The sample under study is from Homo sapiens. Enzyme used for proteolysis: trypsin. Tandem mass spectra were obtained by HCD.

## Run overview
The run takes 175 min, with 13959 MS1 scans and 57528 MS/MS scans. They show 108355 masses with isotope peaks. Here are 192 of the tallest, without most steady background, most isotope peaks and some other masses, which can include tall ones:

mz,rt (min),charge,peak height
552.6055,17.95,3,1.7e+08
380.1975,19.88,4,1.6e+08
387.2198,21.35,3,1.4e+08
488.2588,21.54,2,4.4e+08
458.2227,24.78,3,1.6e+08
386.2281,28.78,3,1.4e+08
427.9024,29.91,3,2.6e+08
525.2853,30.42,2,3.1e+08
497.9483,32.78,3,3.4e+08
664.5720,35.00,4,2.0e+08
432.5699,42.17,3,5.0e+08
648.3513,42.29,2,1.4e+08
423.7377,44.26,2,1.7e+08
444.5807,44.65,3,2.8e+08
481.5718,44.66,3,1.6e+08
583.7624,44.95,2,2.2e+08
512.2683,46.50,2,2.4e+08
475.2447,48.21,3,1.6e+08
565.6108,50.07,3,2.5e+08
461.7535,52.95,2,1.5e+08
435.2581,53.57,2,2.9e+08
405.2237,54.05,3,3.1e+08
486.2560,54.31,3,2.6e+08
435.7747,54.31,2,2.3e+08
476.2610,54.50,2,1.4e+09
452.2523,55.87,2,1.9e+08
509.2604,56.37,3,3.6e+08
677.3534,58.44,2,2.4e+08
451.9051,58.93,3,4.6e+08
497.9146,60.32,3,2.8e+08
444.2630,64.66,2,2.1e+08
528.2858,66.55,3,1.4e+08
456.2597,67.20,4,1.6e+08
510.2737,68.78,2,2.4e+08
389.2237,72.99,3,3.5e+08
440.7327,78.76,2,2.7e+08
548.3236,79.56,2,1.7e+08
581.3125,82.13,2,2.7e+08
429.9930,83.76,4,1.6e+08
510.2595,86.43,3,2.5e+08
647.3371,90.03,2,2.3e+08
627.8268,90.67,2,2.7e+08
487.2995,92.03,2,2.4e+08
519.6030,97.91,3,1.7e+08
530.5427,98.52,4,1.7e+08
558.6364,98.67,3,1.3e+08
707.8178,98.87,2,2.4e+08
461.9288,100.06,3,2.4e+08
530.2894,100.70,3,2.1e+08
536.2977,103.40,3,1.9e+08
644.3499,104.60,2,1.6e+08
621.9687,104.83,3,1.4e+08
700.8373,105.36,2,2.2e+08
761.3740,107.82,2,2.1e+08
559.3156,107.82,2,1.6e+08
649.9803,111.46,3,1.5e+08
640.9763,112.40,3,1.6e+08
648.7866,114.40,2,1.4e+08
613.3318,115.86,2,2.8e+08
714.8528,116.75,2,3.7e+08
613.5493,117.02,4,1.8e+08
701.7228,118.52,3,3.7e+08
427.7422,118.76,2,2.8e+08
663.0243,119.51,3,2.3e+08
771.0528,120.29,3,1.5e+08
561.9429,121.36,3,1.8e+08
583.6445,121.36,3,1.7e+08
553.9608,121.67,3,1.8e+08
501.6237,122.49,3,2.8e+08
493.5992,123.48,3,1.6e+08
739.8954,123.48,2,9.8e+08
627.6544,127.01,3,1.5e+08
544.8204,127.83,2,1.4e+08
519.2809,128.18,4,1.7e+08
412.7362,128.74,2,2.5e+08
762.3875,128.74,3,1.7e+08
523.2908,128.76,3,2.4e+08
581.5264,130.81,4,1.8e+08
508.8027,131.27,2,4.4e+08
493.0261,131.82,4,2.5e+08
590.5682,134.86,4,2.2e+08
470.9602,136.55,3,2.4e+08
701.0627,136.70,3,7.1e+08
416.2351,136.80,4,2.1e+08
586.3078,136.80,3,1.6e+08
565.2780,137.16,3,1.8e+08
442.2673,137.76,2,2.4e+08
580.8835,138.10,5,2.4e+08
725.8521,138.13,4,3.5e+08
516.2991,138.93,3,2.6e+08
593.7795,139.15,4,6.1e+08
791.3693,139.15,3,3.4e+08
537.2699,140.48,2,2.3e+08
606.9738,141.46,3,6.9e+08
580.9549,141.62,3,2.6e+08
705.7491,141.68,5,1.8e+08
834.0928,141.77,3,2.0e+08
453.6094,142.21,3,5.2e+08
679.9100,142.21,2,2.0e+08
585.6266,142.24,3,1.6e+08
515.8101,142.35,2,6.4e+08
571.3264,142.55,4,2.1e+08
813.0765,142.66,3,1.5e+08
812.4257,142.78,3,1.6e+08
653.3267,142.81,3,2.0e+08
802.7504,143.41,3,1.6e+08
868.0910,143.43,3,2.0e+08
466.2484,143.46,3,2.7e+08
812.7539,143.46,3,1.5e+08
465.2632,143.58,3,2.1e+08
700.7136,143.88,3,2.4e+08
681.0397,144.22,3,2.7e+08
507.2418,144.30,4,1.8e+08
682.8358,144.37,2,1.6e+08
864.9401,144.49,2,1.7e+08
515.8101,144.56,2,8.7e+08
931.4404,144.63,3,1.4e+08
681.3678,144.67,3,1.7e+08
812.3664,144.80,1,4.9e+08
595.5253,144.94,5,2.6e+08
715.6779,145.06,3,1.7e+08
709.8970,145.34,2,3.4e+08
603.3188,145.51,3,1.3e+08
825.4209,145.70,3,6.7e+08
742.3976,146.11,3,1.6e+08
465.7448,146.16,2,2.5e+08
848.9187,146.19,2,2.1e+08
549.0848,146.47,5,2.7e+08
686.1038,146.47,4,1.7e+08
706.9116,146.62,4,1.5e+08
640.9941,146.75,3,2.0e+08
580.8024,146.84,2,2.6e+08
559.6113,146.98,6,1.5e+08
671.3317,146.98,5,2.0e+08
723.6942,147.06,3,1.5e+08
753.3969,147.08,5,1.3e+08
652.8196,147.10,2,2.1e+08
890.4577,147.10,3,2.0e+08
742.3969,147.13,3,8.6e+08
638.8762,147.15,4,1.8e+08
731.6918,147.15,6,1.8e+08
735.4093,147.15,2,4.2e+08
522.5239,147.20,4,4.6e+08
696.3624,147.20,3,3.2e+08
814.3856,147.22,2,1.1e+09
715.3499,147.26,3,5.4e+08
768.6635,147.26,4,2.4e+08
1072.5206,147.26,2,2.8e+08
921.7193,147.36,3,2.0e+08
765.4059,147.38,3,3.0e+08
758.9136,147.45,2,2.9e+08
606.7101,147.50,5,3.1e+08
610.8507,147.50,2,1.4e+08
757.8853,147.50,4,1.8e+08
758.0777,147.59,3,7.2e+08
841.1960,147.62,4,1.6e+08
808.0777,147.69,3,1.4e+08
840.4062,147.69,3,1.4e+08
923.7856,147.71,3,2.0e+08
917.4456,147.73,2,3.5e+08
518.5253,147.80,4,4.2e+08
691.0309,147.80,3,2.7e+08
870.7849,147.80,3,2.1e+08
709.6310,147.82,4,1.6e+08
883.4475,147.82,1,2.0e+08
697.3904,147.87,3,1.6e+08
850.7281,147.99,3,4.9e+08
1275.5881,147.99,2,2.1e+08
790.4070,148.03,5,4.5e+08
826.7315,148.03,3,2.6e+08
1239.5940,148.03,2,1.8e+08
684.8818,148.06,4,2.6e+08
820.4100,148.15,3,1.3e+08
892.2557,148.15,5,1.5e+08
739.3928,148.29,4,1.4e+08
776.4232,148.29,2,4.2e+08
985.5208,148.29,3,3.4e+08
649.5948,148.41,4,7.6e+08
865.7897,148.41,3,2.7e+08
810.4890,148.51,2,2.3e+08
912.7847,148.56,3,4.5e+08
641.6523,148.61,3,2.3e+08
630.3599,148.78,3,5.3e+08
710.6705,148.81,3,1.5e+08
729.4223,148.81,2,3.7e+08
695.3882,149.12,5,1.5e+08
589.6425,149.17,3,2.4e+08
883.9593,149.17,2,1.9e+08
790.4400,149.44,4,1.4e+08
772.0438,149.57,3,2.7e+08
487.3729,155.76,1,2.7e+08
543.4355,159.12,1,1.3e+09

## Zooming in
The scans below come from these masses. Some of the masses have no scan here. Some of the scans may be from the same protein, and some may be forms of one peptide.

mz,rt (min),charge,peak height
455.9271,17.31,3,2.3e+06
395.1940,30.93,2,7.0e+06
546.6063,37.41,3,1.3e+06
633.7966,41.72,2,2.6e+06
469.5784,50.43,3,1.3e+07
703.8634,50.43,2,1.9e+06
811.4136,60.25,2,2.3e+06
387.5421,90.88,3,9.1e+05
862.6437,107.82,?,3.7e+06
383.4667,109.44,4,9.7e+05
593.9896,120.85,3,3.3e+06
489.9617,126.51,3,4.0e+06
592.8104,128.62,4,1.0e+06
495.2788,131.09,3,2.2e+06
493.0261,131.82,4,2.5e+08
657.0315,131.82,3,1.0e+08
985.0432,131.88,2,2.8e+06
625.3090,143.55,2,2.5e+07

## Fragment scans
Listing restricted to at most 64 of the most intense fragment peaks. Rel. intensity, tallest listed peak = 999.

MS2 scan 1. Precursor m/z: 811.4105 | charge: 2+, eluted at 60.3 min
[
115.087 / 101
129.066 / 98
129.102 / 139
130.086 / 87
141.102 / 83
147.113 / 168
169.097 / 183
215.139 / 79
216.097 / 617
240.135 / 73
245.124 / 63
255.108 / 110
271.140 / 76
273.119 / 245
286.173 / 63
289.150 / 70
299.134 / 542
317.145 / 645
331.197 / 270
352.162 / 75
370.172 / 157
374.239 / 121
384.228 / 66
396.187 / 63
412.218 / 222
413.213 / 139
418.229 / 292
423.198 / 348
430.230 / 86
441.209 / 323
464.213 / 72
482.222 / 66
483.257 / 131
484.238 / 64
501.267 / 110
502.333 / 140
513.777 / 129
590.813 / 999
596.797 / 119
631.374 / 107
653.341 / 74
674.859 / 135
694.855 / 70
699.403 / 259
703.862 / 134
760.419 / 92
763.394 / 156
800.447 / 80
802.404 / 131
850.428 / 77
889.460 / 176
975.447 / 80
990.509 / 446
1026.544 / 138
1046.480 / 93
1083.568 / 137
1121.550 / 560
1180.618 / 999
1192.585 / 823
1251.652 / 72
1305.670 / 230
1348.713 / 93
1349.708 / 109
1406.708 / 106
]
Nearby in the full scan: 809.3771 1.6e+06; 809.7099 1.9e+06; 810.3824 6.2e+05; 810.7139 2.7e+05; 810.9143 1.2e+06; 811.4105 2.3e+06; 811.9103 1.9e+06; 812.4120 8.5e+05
Peak labels: y1 +K 147.113; y3 +NI 374.239; y4 +K 502.333; y5 +E 631.374; y6 +E 760.419; y7 +E 889.460; y8 +T 990.509; y9 +M 1121.550; y10 +A 1192.585; y10++ 596.797; y11 +L 1305.670; y11++ 653.341; y12 +T 1406.708; y12++ 703.862; b2 +TN 216.097; b3 +T 317.145; b4 +L 430.230; b5 +A 501.267; y1-H2O 129.102; y1-NH3 130.086; y12-H2O++ 694.855; b3-H2O 299.134; b4-H2O 412.218; b5-H2O 483.257; b5-NH3 484.238; a3 289.150; precursor-H2O++ 802.404; internal TL 215.139; internal TLA 286.173
Shortlist: {"TNTLAMTEEEKNIK": "99%"}
Protein: Elongation factor Tu, mitochondrial (TUFM, P49411)

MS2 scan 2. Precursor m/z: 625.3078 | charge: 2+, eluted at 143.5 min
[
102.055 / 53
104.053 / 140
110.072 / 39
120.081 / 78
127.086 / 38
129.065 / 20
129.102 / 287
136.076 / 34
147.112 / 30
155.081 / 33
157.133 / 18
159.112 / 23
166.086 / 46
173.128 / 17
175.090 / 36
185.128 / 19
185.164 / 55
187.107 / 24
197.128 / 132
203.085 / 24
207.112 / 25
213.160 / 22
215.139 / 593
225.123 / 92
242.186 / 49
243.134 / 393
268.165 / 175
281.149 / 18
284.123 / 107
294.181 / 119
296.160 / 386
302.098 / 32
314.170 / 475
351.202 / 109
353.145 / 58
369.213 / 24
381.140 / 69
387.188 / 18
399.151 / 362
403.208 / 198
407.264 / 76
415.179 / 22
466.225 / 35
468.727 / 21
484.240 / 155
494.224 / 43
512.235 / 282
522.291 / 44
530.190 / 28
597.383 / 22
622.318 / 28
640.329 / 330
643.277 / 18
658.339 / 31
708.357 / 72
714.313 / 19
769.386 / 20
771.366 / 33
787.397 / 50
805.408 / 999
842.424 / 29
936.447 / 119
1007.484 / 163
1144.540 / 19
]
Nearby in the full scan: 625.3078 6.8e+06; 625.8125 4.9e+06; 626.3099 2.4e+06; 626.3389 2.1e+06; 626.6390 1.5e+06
Peak labels: y1 +F 166.086; y2 +K 294.181; y3 +L 407.264; y4 +D 522.291; y6 +GE 708.357; y7 +P 805.408; y7++ 403.208; y8 +M 936.447; y8++ 468.727; y9 +A 1007.484; b2 +EL 243.134; b3 +A 314.170; y7-H2O 787.397; b2-H2O 225.123; b3-H2O 296.160; a1 102.055; a2 215.139; internal PG-CO 127.086; internal PG 155.081; internal LA-CO 157.133; internal AM-CO 175.090; internal LA 185.128; internal AM 203.085; internal LK 242.186; internal PGE 284.123; internal GED 302.098; internal PGED 399.151; internal GEDL 415.179; internal PGEDL 512.235; internal PGEDLK 640.329; imm(M) 104.053; imm(F) 120.081
Shortlist: {"ELAMPGEDLKF": "99%"}
Protein: Elongation factor Tu, mitochondrial (TUFM, P49411)

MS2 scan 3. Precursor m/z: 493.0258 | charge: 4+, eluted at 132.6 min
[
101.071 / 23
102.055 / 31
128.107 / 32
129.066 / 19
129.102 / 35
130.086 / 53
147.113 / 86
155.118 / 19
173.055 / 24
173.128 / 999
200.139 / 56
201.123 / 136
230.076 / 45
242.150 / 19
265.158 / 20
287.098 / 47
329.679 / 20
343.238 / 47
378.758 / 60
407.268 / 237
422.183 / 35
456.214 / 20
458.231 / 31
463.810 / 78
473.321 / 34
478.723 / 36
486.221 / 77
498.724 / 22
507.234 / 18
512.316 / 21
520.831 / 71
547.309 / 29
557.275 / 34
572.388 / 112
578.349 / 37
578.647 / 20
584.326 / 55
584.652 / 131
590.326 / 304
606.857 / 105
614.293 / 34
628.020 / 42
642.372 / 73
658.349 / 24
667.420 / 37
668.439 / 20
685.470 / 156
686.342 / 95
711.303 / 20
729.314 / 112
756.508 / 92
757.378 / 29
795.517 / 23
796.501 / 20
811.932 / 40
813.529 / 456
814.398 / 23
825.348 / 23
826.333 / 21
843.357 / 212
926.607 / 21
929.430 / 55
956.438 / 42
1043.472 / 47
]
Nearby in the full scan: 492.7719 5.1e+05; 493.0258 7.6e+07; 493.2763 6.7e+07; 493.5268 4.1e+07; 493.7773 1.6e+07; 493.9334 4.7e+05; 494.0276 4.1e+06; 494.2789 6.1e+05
Peak labels: y1 +K 147.113; y4 +RGL 473.321; y5 +V 572.388; y6 +L 685.470; y6++ 343.238; y7 +A 756.508; y7++ 378.758; y8 +G 813.529; y8++ 407.268; y9 +L 926.607; y9++ 463.810; y10++ +N 520.831; y11++ +D 578.349; y12++ +G 606.857; y13++ +A 642.372; y16+++ +RAE 547.309; y17+++ +E 590.326; y18+++ +L 628.020; b2 +SL 201.123; b6 686.342; b7 +A 757.378; b8 +G 814.398; b9 +D 929.430; b10 +N 1043.472; y1-H2O 129.102; y1-NH3 130.086; y6-NH3 668.439; y8-NH3 796.501; y10-NH3++ 512.316; b9-H2O++ 456.214; a2 173.128; a6 658.349; internal AG-CO 101.071; internal AG 129.066; internal GD 173.055; internal DN 230.076; internal LGA 242.150; internal GDN 287.098; imm(E) 102.055
Shortlist: {"SLERAEAGDNLGALVRGLK": "99%"}
Protein: Elongation factor Tu, mitochondrial (TUFM, P49411)

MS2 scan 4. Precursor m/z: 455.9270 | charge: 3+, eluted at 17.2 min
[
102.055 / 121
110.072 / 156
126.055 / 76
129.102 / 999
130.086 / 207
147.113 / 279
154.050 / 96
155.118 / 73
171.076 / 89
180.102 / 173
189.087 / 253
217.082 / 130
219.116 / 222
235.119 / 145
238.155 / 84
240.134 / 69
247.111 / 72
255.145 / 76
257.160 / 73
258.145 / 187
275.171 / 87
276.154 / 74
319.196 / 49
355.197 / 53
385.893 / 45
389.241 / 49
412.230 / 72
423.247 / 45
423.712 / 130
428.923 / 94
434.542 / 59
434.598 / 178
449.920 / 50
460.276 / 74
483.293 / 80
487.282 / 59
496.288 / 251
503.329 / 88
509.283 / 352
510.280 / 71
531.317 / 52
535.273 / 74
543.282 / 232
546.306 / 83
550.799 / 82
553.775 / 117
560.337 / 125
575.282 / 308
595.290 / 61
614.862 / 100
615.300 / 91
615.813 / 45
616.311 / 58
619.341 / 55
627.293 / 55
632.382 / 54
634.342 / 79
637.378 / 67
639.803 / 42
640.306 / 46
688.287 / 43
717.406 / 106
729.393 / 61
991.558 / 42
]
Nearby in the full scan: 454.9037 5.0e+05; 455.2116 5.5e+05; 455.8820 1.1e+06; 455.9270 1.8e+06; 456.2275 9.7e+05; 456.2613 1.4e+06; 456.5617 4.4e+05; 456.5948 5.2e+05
Peak labels: y1 +K 147.113; y2 +Q 275.171; y3 +H 412.230; y4 +P 509.283; y4++ 255.145; y5 +K 637.378; y5++ 319.196; y9++ 496.288; y10++ +K 560.337; b2 +M(ox)V 247.111; b6 616.311; b7 +I 729.393; b10++ +KPH 546.306; y1-H2O 129.102; y1-NH3 130.086; y2-H2O 257.160; y2-NH3 258.145; y9-H2O++ 487.282; a2 219.116; precursor-CH4SO+++ 434.598; precursor-H2O+++ 449.920; internal PGSI 355.197; internal PGSIK 483.293; imm(H) 110.072
Shortlist: {"M(ox)VKPGSIKPHQK": "99%"}
Protein: Elongation factor Tu, mitochondrial (TUFM, P49411)

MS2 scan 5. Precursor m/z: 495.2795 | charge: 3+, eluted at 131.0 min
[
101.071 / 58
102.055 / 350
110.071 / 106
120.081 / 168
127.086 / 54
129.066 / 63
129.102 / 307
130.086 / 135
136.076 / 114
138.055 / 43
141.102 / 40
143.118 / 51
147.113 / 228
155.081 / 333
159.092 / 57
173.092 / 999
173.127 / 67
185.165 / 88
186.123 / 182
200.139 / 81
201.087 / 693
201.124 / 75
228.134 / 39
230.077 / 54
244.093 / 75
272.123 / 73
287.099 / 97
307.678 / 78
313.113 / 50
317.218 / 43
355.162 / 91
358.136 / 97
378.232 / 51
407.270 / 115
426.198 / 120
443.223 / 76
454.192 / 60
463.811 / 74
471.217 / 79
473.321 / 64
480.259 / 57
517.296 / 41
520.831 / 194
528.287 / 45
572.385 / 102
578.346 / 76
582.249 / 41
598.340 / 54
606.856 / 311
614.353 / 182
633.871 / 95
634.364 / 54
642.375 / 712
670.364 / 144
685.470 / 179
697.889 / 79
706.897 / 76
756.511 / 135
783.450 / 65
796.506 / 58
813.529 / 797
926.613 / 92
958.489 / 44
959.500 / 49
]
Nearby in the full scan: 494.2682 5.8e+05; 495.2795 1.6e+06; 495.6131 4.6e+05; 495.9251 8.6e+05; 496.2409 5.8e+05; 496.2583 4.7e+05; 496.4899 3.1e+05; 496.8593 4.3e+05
Against scan 3, the neutral mass is about 485.26 Da lighter. The peaks in common include scan 3's y8, y8++, y9, y9++, y10++, y11++, y12++ and y13++. Shifted by that mass: that scan's b6 to 201.087 (b2 here), b7 to 272.123 (b3 here).
Peak labels: y1 +K 147.113; y3 +GL 317.218; y4 +R 473.321; y5 +V 572.385; y6 +L 685.470; y7 +A 756.511; y8 +G 813.529; y8++ 407.270; y9 +L 926.613; y9++ 463.811; y10++ +N 520.831; y11++ +D 578.346; y12++ +G 606.856; y13++ +A 642.375; y14++ +E 706.897; b2 +AE 201.087; b3 +A 272.123; y1-H2O 129.102; y1-NH3 130.086; y8-NH3 796.506; y12-NH3++ 598.340; y14-H2O++ 697.889; a2 173.092; internal AG-CO 101.071; internal AG 129.066; internal NL-CO 200.139; internal NL 228.134; internal DN 230.077; internal AGD 244.093; internal GDN 287.099; internal AGDN 358.136; imm(E) 102.055
Shortlist: {"AEAGDNLGALVRGLK": "99%"}
Protein: Elongation factor Tu, mitochondrial (TUFM, P49411)

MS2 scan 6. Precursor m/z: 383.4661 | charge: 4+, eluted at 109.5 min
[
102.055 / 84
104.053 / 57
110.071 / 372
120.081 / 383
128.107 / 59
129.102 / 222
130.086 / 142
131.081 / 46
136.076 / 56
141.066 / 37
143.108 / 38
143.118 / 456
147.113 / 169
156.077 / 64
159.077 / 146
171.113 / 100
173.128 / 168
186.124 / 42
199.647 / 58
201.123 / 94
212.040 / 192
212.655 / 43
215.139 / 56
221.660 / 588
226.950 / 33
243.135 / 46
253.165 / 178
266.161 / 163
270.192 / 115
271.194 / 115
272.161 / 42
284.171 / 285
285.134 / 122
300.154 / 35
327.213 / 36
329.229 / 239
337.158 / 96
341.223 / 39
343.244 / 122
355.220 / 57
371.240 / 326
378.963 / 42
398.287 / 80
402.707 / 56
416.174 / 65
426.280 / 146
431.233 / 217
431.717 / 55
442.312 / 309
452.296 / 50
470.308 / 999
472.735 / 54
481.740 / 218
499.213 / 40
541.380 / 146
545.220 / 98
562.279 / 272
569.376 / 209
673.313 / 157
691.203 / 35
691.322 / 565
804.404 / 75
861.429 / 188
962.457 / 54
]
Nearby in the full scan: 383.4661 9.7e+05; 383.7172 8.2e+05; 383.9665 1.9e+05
Peak labels: y1 +K 147.113; y2 +H 284.171; y4 +MF 562.279; y5 +E 691.322; y6 +I 804.404; y6++ 402.707; y7 +G 861.429; y8++ +T 481.740; b2 +IR 270.192; b3 +T 371.240; b3++ 186.124; b4 +V 470.308; b5 +V 569.376; y1-H2O 129.102; y1-NH3 130.086; y2-H2O 266.161; y5-H2O 673.313; y5-H2O++ 337.158; y8-H2O++ 472.735; b2-NH3 253.165; b4-H2O 452.296; b7-H2O++ 355.220; a3 343.244; a4 442.312; a5 541.380; precursor-H2O++++ 378.963; internal TG-CO 131.081; internal TG-H2O 141.066; internal GI-CO 143.118; internal TG 159.077; internal GI 171.113; internal TV-CO 173.128; internal TV 201.123; internal IE-CO 215.139; internal IE 243.135; internal TGI 272.161; internal FH 285.134; internal GIE 300.154; internal MFH 416.174; internal EMFH 545.220; imm(E) 102.055; imm(M) 104.053; imm(H) 110.071; imm(F) 120.081
Shortlist: {"IRTVVTGIEMFHK": "99%"}
Protein: Elongation factor Tu, mitochondrial (TUFM, P49411)

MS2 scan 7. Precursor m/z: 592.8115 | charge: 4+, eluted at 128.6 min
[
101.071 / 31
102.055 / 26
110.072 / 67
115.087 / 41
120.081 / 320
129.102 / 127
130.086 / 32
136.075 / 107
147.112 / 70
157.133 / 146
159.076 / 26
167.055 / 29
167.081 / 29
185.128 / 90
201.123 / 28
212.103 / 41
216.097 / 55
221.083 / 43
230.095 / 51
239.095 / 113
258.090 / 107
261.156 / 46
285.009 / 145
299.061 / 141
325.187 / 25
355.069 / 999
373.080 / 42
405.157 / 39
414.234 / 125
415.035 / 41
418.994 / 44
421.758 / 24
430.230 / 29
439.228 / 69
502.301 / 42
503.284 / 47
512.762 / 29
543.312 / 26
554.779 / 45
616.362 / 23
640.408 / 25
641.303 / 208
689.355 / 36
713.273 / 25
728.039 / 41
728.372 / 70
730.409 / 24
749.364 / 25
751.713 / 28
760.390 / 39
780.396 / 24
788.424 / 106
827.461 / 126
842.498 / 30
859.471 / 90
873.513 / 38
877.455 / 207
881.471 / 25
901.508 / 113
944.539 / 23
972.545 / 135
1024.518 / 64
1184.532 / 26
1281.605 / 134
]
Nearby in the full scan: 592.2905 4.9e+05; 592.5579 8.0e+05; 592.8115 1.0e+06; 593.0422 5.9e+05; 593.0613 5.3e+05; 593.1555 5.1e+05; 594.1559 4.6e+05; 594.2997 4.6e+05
Peak labels: y1 +K 147.112; y6 780.396; y7 +P 877.455; y7++ 439.228; y8 +F 1024.518; y8++ 512.762; y10 +PC(cam) 1281.605; y10++ 641.303; y19+++ 728.039; y20+++ +A 751.713; b2 +IA 185.128; b10 972.545; b11++ +I 543.312; y1-H2O 129.102; y1-NH3 130.086; a2 157.133; internal PC(cam)F 405.157; imm(Q) 101.071; imm(F) 120.081; imm(Y) 136.075; y19+++ M+1 728.372
Shortlist: {"IASSSRVTAVIPC(cam)FPYARQDK selected as M+2": "90%"}
Protein: Ribose-phosphate pyrophosphokinase 2 (PRPS2, P11908)

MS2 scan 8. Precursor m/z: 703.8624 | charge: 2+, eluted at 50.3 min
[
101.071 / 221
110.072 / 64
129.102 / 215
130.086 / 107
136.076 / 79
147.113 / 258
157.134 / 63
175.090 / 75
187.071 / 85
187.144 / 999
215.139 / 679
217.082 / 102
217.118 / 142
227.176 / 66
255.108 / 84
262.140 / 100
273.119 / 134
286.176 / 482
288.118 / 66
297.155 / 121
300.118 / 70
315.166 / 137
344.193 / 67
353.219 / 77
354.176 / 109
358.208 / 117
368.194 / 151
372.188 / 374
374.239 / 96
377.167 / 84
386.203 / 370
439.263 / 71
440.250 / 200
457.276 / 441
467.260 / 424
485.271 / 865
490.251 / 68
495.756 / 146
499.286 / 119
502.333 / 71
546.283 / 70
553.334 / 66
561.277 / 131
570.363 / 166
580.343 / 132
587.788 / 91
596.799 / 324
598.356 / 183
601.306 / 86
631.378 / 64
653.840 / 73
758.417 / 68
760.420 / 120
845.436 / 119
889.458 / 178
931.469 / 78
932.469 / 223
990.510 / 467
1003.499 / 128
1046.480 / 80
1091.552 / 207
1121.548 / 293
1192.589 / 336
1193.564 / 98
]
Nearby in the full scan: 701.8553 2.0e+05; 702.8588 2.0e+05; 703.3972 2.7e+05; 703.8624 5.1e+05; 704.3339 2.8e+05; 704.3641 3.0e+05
Against scan 1, the neutral mass is about 215.10 Da lighter. The peaks in common include scan 1's y4, y5, y6, y7, y8, y9, y10 and y10++. Shifted by that mass: scan 1's b4 to 215.139 (b2 here), b5 to 286.176 (b3 here).
Peak labels: y1 +K 147.113; y3 +NI 374.239; y4 +K 502.333; y5 +E 631.378; y6 +E 760.420; y7 +E 889.458; y8 +T 990.510; y8++ 495.756; y9 +M 1121.548; y9++ 561.277; y10 +A 1192.589; y10++ 596.799; b2 +TL 215.139; b3 +A 286.176; y1-H2O 129.102; y1-NH3 130.086; y10-H2O++ 587.788; a2 187.144; internal EKN-H2O 354.176; internal EKN 372.188; internal EKNI 485.271
Shortlist: {"TLAMTEEEKNIK": "99%"}
Protein: Elongation factor Tu, mitochondrial (TUFM, P49411)

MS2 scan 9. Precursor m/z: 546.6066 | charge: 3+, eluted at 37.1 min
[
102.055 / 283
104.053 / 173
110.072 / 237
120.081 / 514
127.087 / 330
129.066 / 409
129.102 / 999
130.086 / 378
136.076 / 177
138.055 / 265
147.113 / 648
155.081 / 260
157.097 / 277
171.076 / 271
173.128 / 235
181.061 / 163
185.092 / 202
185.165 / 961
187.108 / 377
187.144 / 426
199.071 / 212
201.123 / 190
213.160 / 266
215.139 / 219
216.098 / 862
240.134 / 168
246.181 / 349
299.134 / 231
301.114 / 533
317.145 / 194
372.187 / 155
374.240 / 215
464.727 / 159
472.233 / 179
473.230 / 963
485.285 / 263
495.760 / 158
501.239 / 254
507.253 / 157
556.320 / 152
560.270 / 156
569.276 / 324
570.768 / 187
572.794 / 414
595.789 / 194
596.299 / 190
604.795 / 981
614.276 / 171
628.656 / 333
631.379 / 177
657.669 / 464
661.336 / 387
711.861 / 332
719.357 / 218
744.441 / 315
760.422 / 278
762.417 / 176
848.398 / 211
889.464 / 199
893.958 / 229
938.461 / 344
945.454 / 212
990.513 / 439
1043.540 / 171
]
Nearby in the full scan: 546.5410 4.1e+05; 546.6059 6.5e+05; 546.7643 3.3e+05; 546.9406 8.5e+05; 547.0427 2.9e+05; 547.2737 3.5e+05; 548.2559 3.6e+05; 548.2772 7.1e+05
Against scan 1, the neutral mass is about 15.99 Da heavier. Recurring here: scan 1's b2, b3, y1, y3, y5, y6, y7 and y8. Moved by the same mass, divided by the ion's charge: scan 1's y10++ to 604.795, y11++ to 661.336, y12++ to 711.861.
Peak labels: y1 +K 147.113; y3 +NI 374.240; y5 +EK 631.379; y6 +E 760.422; y7 +E 889.464; y8 +T 990.513; y8++ 495.760; y9++ +M(ox) 569.276; y10++ +A 604.795; y11++ +L 661.336; y12++ +T 711.861; b2 +TN 216.098; b3 +T 317.145; y1-H2O 129.102; y1-NH3 130.086; y9-H2O++ 560.270; y10-CH4SO++ 572.794; y10-H2O++ 595.789; b2-NH3 199.071; b3-H2O 299.134; internal EKN 372.187; imm(E) 102.055; imm(M) 104.053
Shortlist: {"TNTLAM(ox)TEEEKNIK": "99%"}
Protein: Elongation factor Tu, mitochondrial (TUFM, P49411)

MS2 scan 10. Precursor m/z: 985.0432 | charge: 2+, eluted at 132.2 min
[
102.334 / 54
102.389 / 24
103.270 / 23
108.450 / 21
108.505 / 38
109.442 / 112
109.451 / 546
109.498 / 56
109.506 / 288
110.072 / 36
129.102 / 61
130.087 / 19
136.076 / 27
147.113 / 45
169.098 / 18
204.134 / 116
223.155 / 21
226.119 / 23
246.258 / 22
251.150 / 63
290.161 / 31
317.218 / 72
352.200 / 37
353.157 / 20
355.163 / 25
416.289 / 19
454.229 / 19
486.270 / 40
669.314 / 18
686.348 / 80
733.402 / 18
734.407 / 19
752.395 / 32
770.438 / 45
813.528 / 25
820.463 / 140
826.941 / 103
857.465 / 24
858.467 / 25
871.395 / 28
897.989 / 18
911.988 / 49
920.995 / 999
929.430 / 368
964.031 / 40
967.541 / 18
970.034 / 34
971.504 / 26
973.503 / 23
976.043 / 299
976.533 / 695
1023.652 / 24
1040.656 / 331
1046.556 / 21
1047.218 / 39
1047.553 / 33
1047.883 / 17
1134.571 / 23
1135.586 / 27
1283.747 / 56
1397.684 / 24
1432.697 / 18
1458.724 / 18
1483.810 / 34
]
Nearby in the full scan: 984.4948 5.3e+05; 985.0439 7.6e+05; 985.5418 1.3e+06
The same neutral mass as scan 3, at another charge and at about the same time. The peaks in common include that scan's b6, b9, y1 and y8.
Peak labels: y1 +K 147.113; y3 +GL 317.218; y8 813.528; y10 +NL 1040.656; y13 +AGD 1283.747; y15 +AE 1483.810; y16++ +R 820.463; b4 486.270; b6 +AE 686.348; b9 +AGD 929.430; b14 1397.684; b16++ +VR 826.941; b18++ +GL 911.988; y1-H2O 129.102; y1-NH3 130.087; y15-H2O++ 733.402; b6-NH3 669.314; precursor-H2O++ 976.043; precursor-NH3++ 976.533
Shortlist: {"SLERAEAGDNLGALVRGLK": "90%"}
Protein: Elongation factor Tu, mitochondrial (TUFM, P49411)

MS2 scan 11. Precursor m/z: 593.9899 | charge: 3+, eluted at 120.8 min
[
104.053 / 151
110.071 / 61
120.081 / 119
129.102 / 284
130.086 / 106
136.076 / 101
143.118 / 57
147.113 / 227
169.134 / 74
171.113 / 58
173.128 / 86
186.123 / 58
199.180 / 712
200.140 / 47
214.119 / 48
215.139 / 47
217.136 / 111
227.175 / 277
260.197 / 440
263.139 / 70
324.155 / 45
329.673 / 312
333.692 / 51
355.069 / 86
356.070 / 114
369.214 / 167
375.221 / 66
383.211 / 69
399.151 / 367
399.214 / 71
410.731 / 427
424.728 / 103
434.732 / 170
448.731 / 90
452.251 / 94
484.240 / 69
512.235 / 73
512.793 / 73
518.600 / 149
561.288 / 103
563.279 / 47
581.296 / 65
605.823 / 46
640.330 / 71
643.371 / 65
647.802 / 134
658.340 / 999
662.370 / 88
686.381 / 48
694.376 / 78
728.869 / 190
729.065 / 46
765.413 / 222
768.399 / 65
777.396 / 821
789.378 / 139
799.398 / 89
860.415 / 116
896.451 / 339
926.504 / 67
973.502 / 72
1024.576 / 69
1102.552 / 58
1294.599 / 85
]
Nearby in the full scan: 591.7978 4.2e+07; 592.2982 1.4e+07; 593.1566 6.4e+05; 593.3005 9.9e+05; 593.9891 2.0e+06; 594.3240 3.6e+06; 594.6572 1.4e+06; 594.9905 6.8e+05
Peak labels: y1 +K 147.113; y2 +L 260.197; y3 +D 375.221; y5 +GE 561.288; y6 +P 658.340; y6++ 329.673; y7 +M 789.378; y8 +A 860.415; y9 +L 973.502; y10 +E 1102.552; y13++ +PEK 728.869; y14++ +P 777.396; y14+++ 518.600; b2 +IL 227.175; y1-H2O 129.102; y1-NH3 130.086; y6-H2O 640.330; a2 199.180; internal PPE 324.155; internal PGED 399.151; internal PPEK 452.251; internal PEKE 484.240; internal PGEDL 512.235; internal PPEKE 581.296; internal PPEKEL 694.376; imm(M) 104.053
Shortlist: {"ILPPEKELAMPGEDLK": "99%"}
Protein: Elongation factor Tu, mitochondrial (TUFM, P49411)

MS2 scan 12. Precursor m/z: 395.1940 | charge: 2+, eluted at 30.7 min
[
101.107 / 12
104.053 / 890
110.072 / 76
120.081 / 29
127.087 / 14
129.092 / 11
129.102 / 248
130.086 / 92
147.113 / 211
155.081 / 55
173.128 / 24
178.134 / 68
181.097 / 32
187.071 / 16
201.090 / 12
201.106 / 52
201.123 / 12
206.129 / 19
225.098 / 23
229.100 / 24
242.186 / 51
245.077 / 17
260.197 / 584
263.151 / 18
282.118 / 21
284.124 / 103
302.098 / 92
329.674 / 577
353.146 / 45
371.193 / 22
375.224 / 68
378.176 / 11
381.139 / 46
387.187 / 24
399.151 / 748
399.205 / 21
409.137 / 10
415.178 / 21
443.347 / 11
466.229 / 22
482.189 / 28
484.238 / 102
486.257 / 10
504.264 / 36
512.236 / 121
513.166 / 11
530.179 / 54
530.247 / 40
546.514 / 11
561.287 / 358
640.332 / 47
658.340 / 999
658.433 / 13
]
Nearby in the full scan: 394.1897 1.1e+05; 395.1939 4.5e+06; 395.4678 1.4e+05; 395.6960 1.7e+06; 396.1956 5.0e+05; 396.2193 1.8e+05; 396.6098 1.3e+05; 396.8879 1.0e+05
Relative to scan 11, this peptide measures about 990.57 Da lighter. Shared peaks include scan 11's y1, y2, y3, y5, y6 and y6++.
Peak labels: y1 +K 147.113; y2 +L 260.197; y3 +D 375.224; y4 +E 504.264; y5 +G 561.287; y6 +P 658.340; y6++ 329.674; b2 +MP 229.100; y1-H2O 129.102; y1-NH3 130.086; y2-H2O 242.186; y4-H2O 486.257; y6-H2O 640.332; a2 201.106; internal PG-CO 127.087; internal PG 155.081; internal GE 187.071; internal ED 245.077; internal PGE 284.124; internal GED 302.098; internal PGED 399.151; internal PGEDL 512.236; imm(K) 101.107; imm(M) 104.053
Shortlist: {"MPGEDLK": "99%"}
Protein: Elongation factor Tu, mitochondrial (TUFM, P49411)

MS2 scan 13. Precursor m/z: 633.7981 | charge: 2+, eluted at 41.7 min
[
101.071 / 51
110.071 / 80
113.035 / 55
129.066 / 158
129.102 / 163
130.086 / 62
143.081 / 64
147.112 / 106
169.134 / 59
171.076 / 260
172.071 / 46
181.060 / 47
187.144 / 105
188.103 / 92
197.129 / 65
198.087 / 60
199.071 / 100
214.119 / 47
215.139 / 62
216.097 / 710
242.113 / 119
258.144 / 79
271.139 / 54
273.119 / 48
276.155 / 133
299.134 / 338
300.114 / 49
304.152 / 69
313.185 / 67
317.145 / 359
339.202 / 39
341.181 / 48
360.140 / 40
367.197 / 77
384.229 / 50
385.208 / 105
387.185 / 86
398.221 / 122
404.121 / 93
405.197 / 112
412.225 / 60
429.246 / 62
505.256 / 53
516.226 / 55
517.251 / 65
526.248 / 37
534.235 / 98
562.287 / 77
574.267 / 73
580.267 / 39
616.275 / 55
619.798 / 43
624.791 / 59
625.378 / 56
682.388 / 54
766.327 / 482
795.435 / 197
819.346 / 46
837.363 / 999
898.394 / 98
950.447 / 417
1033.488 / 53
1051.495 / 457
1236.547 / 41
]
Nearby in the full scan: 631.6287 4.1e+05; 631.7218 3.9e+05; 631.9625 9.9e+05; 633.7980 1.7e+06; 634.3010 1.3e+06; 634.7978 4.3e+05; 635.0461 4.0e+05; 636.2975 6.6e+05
Compared with scan 1, this peptide measures about 355.22 Da lighter. The peaks in common include scan 1's b2, b3 and y1. Moved by the same mass: scan 1's y5 to 276.155 (y2 here), y6 to 405.197 (y3 here), y7 to 534.235 (y4 here), y9 to 766.327 (y6 here), y10 to 837.363 (y7 here).
Peak labels: y1 +K 147.112; y2 +E 276.155; y3 +E 405.197; y4 +E 534.235; y6 +MT 766.327; y7 +A 837.363; y8 +L 950.447; y9 +T 1051.495; y9++ 526.248; b2 +TN 216.097; b3 +T 317.145; y1-H2O 129.102; y1-NH3 130.086; y2-H2O 258.144; y3-H2O 387.185; y4-H2O 516.226; y7-H2O 819.346; y9-H2O 1033.488; y9-H2O++ 517.251; y10-H2O++ 574.267; b2-H2O 198.087; b2-NH3 199.071; b3-H2O 299.134; b3-NH3 300.114; a2 188.103; precursor-H2O++ 624.791; internal TL-CO 187.144; internal TL-H2O 197.129; internal TL 215.139; internal TEE 360.140
Shortlist: {"TNTLAMTEEEK": "99%"}
Protein: Elongation factor Tu, mitochondrial (TUFM, P49411)

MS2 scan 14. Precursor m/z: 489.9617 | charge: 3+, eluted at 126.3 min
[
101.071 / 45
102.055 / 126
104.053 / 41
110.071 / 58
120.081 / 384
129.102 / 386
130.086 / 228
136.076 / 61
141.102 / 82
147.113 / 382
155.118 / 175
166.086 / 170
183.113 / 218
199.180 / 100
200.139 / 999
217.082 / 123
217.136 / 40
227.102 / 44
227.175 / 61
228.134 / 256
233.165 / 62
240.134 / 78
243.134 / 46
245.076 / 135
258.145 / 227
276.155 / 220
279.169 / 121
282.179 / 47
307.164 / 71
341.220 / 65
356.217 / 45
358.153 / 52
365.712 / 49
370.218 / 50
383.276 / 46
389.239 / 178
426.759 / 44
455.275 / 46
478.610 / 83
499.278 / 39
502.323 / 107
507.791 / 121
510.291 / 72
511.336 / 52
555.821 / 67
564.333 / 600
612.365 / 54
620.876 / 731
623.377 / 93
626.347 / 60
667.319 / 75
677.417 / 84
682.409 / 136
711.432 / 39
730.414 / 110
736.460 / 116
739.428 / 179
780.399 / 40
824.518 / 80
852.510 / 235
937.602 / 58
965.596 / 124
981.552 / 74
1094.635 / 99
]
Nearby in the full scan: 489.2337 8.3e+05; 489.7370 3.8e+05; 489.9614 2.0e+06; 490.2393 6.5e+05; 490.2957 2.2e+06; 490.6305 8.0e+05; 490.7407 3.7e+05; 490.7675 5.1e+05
Peak labels: y1 +K 147.113; y2 +E 276.155; y3 +L 389.239; y4 +I 502.323; y6 +PM 730.414; y6++ 365.712; y8++ +RQ 507.791; y9++ +L 564.333; y10++ +I 620.876; y11++ +L 677.417; b2 +NL 228.134; b3 +I 341.220; y1-H2O 129.102; y1-NH3 130.086; y2-H2O 258.145; y8-NH3++ 499.278; y9-NH3++ 555.821; y10-NH3++ 612.365; a2 200.139; internal LI-CO 199.180; internal LI 227.175; internal LE 243.134; internal ILE 356.217; internal ILR 383.276; internal ILRQ 511.336; imm(Q) 101.071; imm(E) 102.055; imm(M) 104.053
Shortlist: {"NLILRQPMILEK": "99%"}
Protein: Elongation factor Tu, mitochondrial (TUFM, P49411)

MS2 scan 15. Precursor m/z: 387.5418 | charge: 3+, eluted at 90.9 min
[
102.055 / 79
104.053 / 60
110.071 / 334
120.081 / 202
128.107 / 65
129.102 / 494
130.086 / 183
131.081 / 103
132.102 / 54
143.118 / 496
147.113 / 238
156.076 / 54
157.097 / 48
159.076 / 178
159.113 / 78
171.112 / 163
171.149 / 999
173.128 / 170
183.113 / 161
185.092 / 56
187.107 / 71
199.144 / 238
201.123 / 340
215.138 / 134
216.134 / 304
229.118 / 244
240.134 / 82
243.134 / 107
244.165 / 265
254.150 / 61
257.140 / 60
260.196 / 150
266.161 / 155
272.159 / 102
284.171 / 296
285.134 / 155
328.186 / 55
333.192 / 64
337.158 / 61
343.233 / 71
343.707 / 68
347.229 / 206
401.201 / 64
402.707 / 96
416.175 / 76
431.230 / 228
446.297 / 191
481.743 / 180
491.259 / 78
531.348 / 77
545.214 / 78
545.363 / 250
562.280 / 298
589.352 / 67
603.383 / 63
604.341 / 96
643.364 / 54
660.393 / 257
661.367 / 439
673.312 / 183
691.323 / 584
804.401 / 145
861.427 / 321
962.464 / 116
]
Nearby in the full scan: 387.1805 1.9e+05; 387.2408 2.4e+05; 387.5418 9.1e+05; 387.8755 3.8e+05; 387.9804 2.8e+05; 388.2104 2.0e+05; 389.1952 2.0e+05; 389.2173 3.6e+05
Against scan 6, this peptide measures about 370.23 Da lighter. The peaks in common include that scan's y1, y2, y4, y5, y6, y6++, y7 and y8++. Moved by the same mass: that scan's b5 to 199.144 (b2 here).
Peak labels: y1 +K 147.113; y2 +H 284.171; y4 +MF 562.280; y5 +E 691.323; y6 +I 804.401; y6++ 402.707; y7 +G 861.427; y8++ +T 481.743; b2 +VV 199.144; y1-H2O 129.102; y1-NH3 130.086; y2-H2O 266.161; y5-H2O 673.312; y5-H2O++ 337.158; a2 171.149; internal TGI-H2O 254.150; internal TGI 272.159; internal TGIE 401.201; internal MFH 416.175; internal EMFH 545.214; imm(E) 102.055; imm(M) 104.053; imm(H) 110.071; imm(F) 120.081
Shortlist: {"VVTGIEMFHK": "99%"}
Protein: Elongation factor Tu, mitochondrial (TUFM, P49411)

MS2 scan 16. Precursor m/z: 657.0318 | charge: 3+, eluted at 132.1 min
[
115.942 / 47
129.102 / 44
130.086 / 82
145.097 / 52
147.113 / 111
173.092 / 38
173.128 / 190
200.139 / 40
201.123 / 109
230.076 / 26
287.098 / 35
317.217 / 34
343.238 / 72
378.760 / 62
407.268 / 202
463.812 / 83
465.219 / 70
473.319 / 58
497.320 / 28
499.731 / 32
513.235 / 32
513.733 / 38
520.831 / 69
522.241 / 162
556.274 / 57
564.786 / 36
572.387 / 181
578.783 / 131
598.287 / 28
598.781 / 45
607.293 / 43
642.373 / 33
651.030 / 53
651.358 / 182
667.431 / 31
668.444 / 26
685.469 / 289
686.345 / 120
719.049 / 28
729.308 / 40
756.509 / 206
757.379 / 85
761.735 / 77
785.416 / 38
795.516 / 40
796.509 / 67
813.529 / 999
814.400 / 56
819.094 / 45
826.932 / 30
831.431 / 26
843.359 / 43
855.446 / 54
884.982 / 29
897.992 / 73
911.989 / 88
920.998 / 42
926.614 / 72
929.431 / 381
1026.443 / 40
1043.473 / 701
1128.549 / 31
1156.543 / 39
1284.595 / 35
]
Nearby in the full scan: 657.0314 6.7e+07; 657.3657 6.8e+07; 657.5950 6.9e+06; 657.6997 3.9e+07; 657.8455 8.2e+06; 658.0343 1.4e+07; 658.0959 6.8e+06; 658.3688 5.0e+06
The same neutral mass as scan 3, in a different charge state. Shared peaks include scan 3's y7, y7++, y8, y8++, y9, y9++, y10++ and y13++.
Peak labels: y1 +K 147.113; y3 +GL 317.217; y4 +R 473.319; y5 +V 572.387; y6 +L 685.469; y6++ 343.238; y7 +A 756.509; y7++ 378.760; y8 +G 813.529; y8++ 407.268; y9 +L 926.614; y9++ 463.812; y10++ +N 520.831; y13++ +AGD 642.373; y17++ 884.982; b2 +SL 201.123; b6 686.345; b7 +A 757.379; b8 +G 814.400; b9 +D 929.431; b9++ 465.219; b10 +N 1043.473; b10++ 522.241; b11++ +L 578.783; b12++ +G 607.293; b16++ 826.932; b17++ +G 855.446; b18++ +L 911.989; y1-H2O 129.102; y1-NH3 130.086; y6-NH3 668.444; y8-NH3 796.509; b10-NH3 1026.443; b10-H2O++ 513.235; b10-NH3++ 513.733; b12-H2O++ 598.287; b12-NH3++ 598.781; a2 173.128; precursor-H2O+++ 651.030; precursor-NH3+++ 651.358; internal DN 230.076; internal GDN 287.098
Shortlist: {"SLERAEAGDNLGALVRGLK": "99%"}
Protein: Elongation factor Tu, mitochondrial (TUFM, P49411)

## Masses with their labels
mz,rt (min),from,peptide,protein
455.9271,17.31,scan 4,M(ox)VKPGSIKPHQK,TUFM
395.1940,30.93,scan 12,MPGEDLK,TUFM
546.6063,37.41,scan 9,TNTLAM(ox)TEEEKNIK,TUFM
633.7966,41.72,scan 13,TNTLAMTEEEK,TUFM
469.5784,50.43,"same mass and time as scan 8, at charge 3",TLAMTEEEKNIK,TUFM
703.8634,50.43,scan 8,TLAMTEEEKNIK,TUFM
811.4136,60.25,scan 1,TNTLAMTEEEKNIK,TUFM
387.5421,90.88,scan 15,VVTGIEMFHK,TUFM
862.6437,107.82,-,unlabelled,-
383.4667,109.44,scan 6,IRTVVTGIEMFHK,TUFM
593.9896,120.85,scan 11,ILPPEKELAMPGEDLK,TUFM
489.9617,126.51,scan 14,NLILRQPMILEK,TUFM
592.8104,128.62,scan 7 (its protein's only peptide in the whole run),IASSSRVTAVIPC(cam)FPYARQDK selected as M+2,PRPS2 (rests on one peptide)
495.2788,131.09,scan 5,AEAGDNLGALVRGLK,TUFM
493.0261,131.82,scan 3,SLERAEAGDNLGALVRGLK,TUFM
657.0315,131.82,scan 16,SLERAEAGDNLGALVRGLK,TUFM
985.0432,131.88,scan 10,SLERAEAGDNLGALVRGLK,TUFM
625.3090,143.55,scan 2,ELAMPGEDLKF,TUFM

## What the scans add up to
- Scans 1, 2, 3, 4, 5, 6, 8, 9, 10, 11, 12, 13, 14, 15 and 16: 12 peptides of Elongation factor Tu, mitochondrial (TUFM, P49411). These scans cover residues 302-333, 343-354, 393-421 and 440-453 of its 455 residues.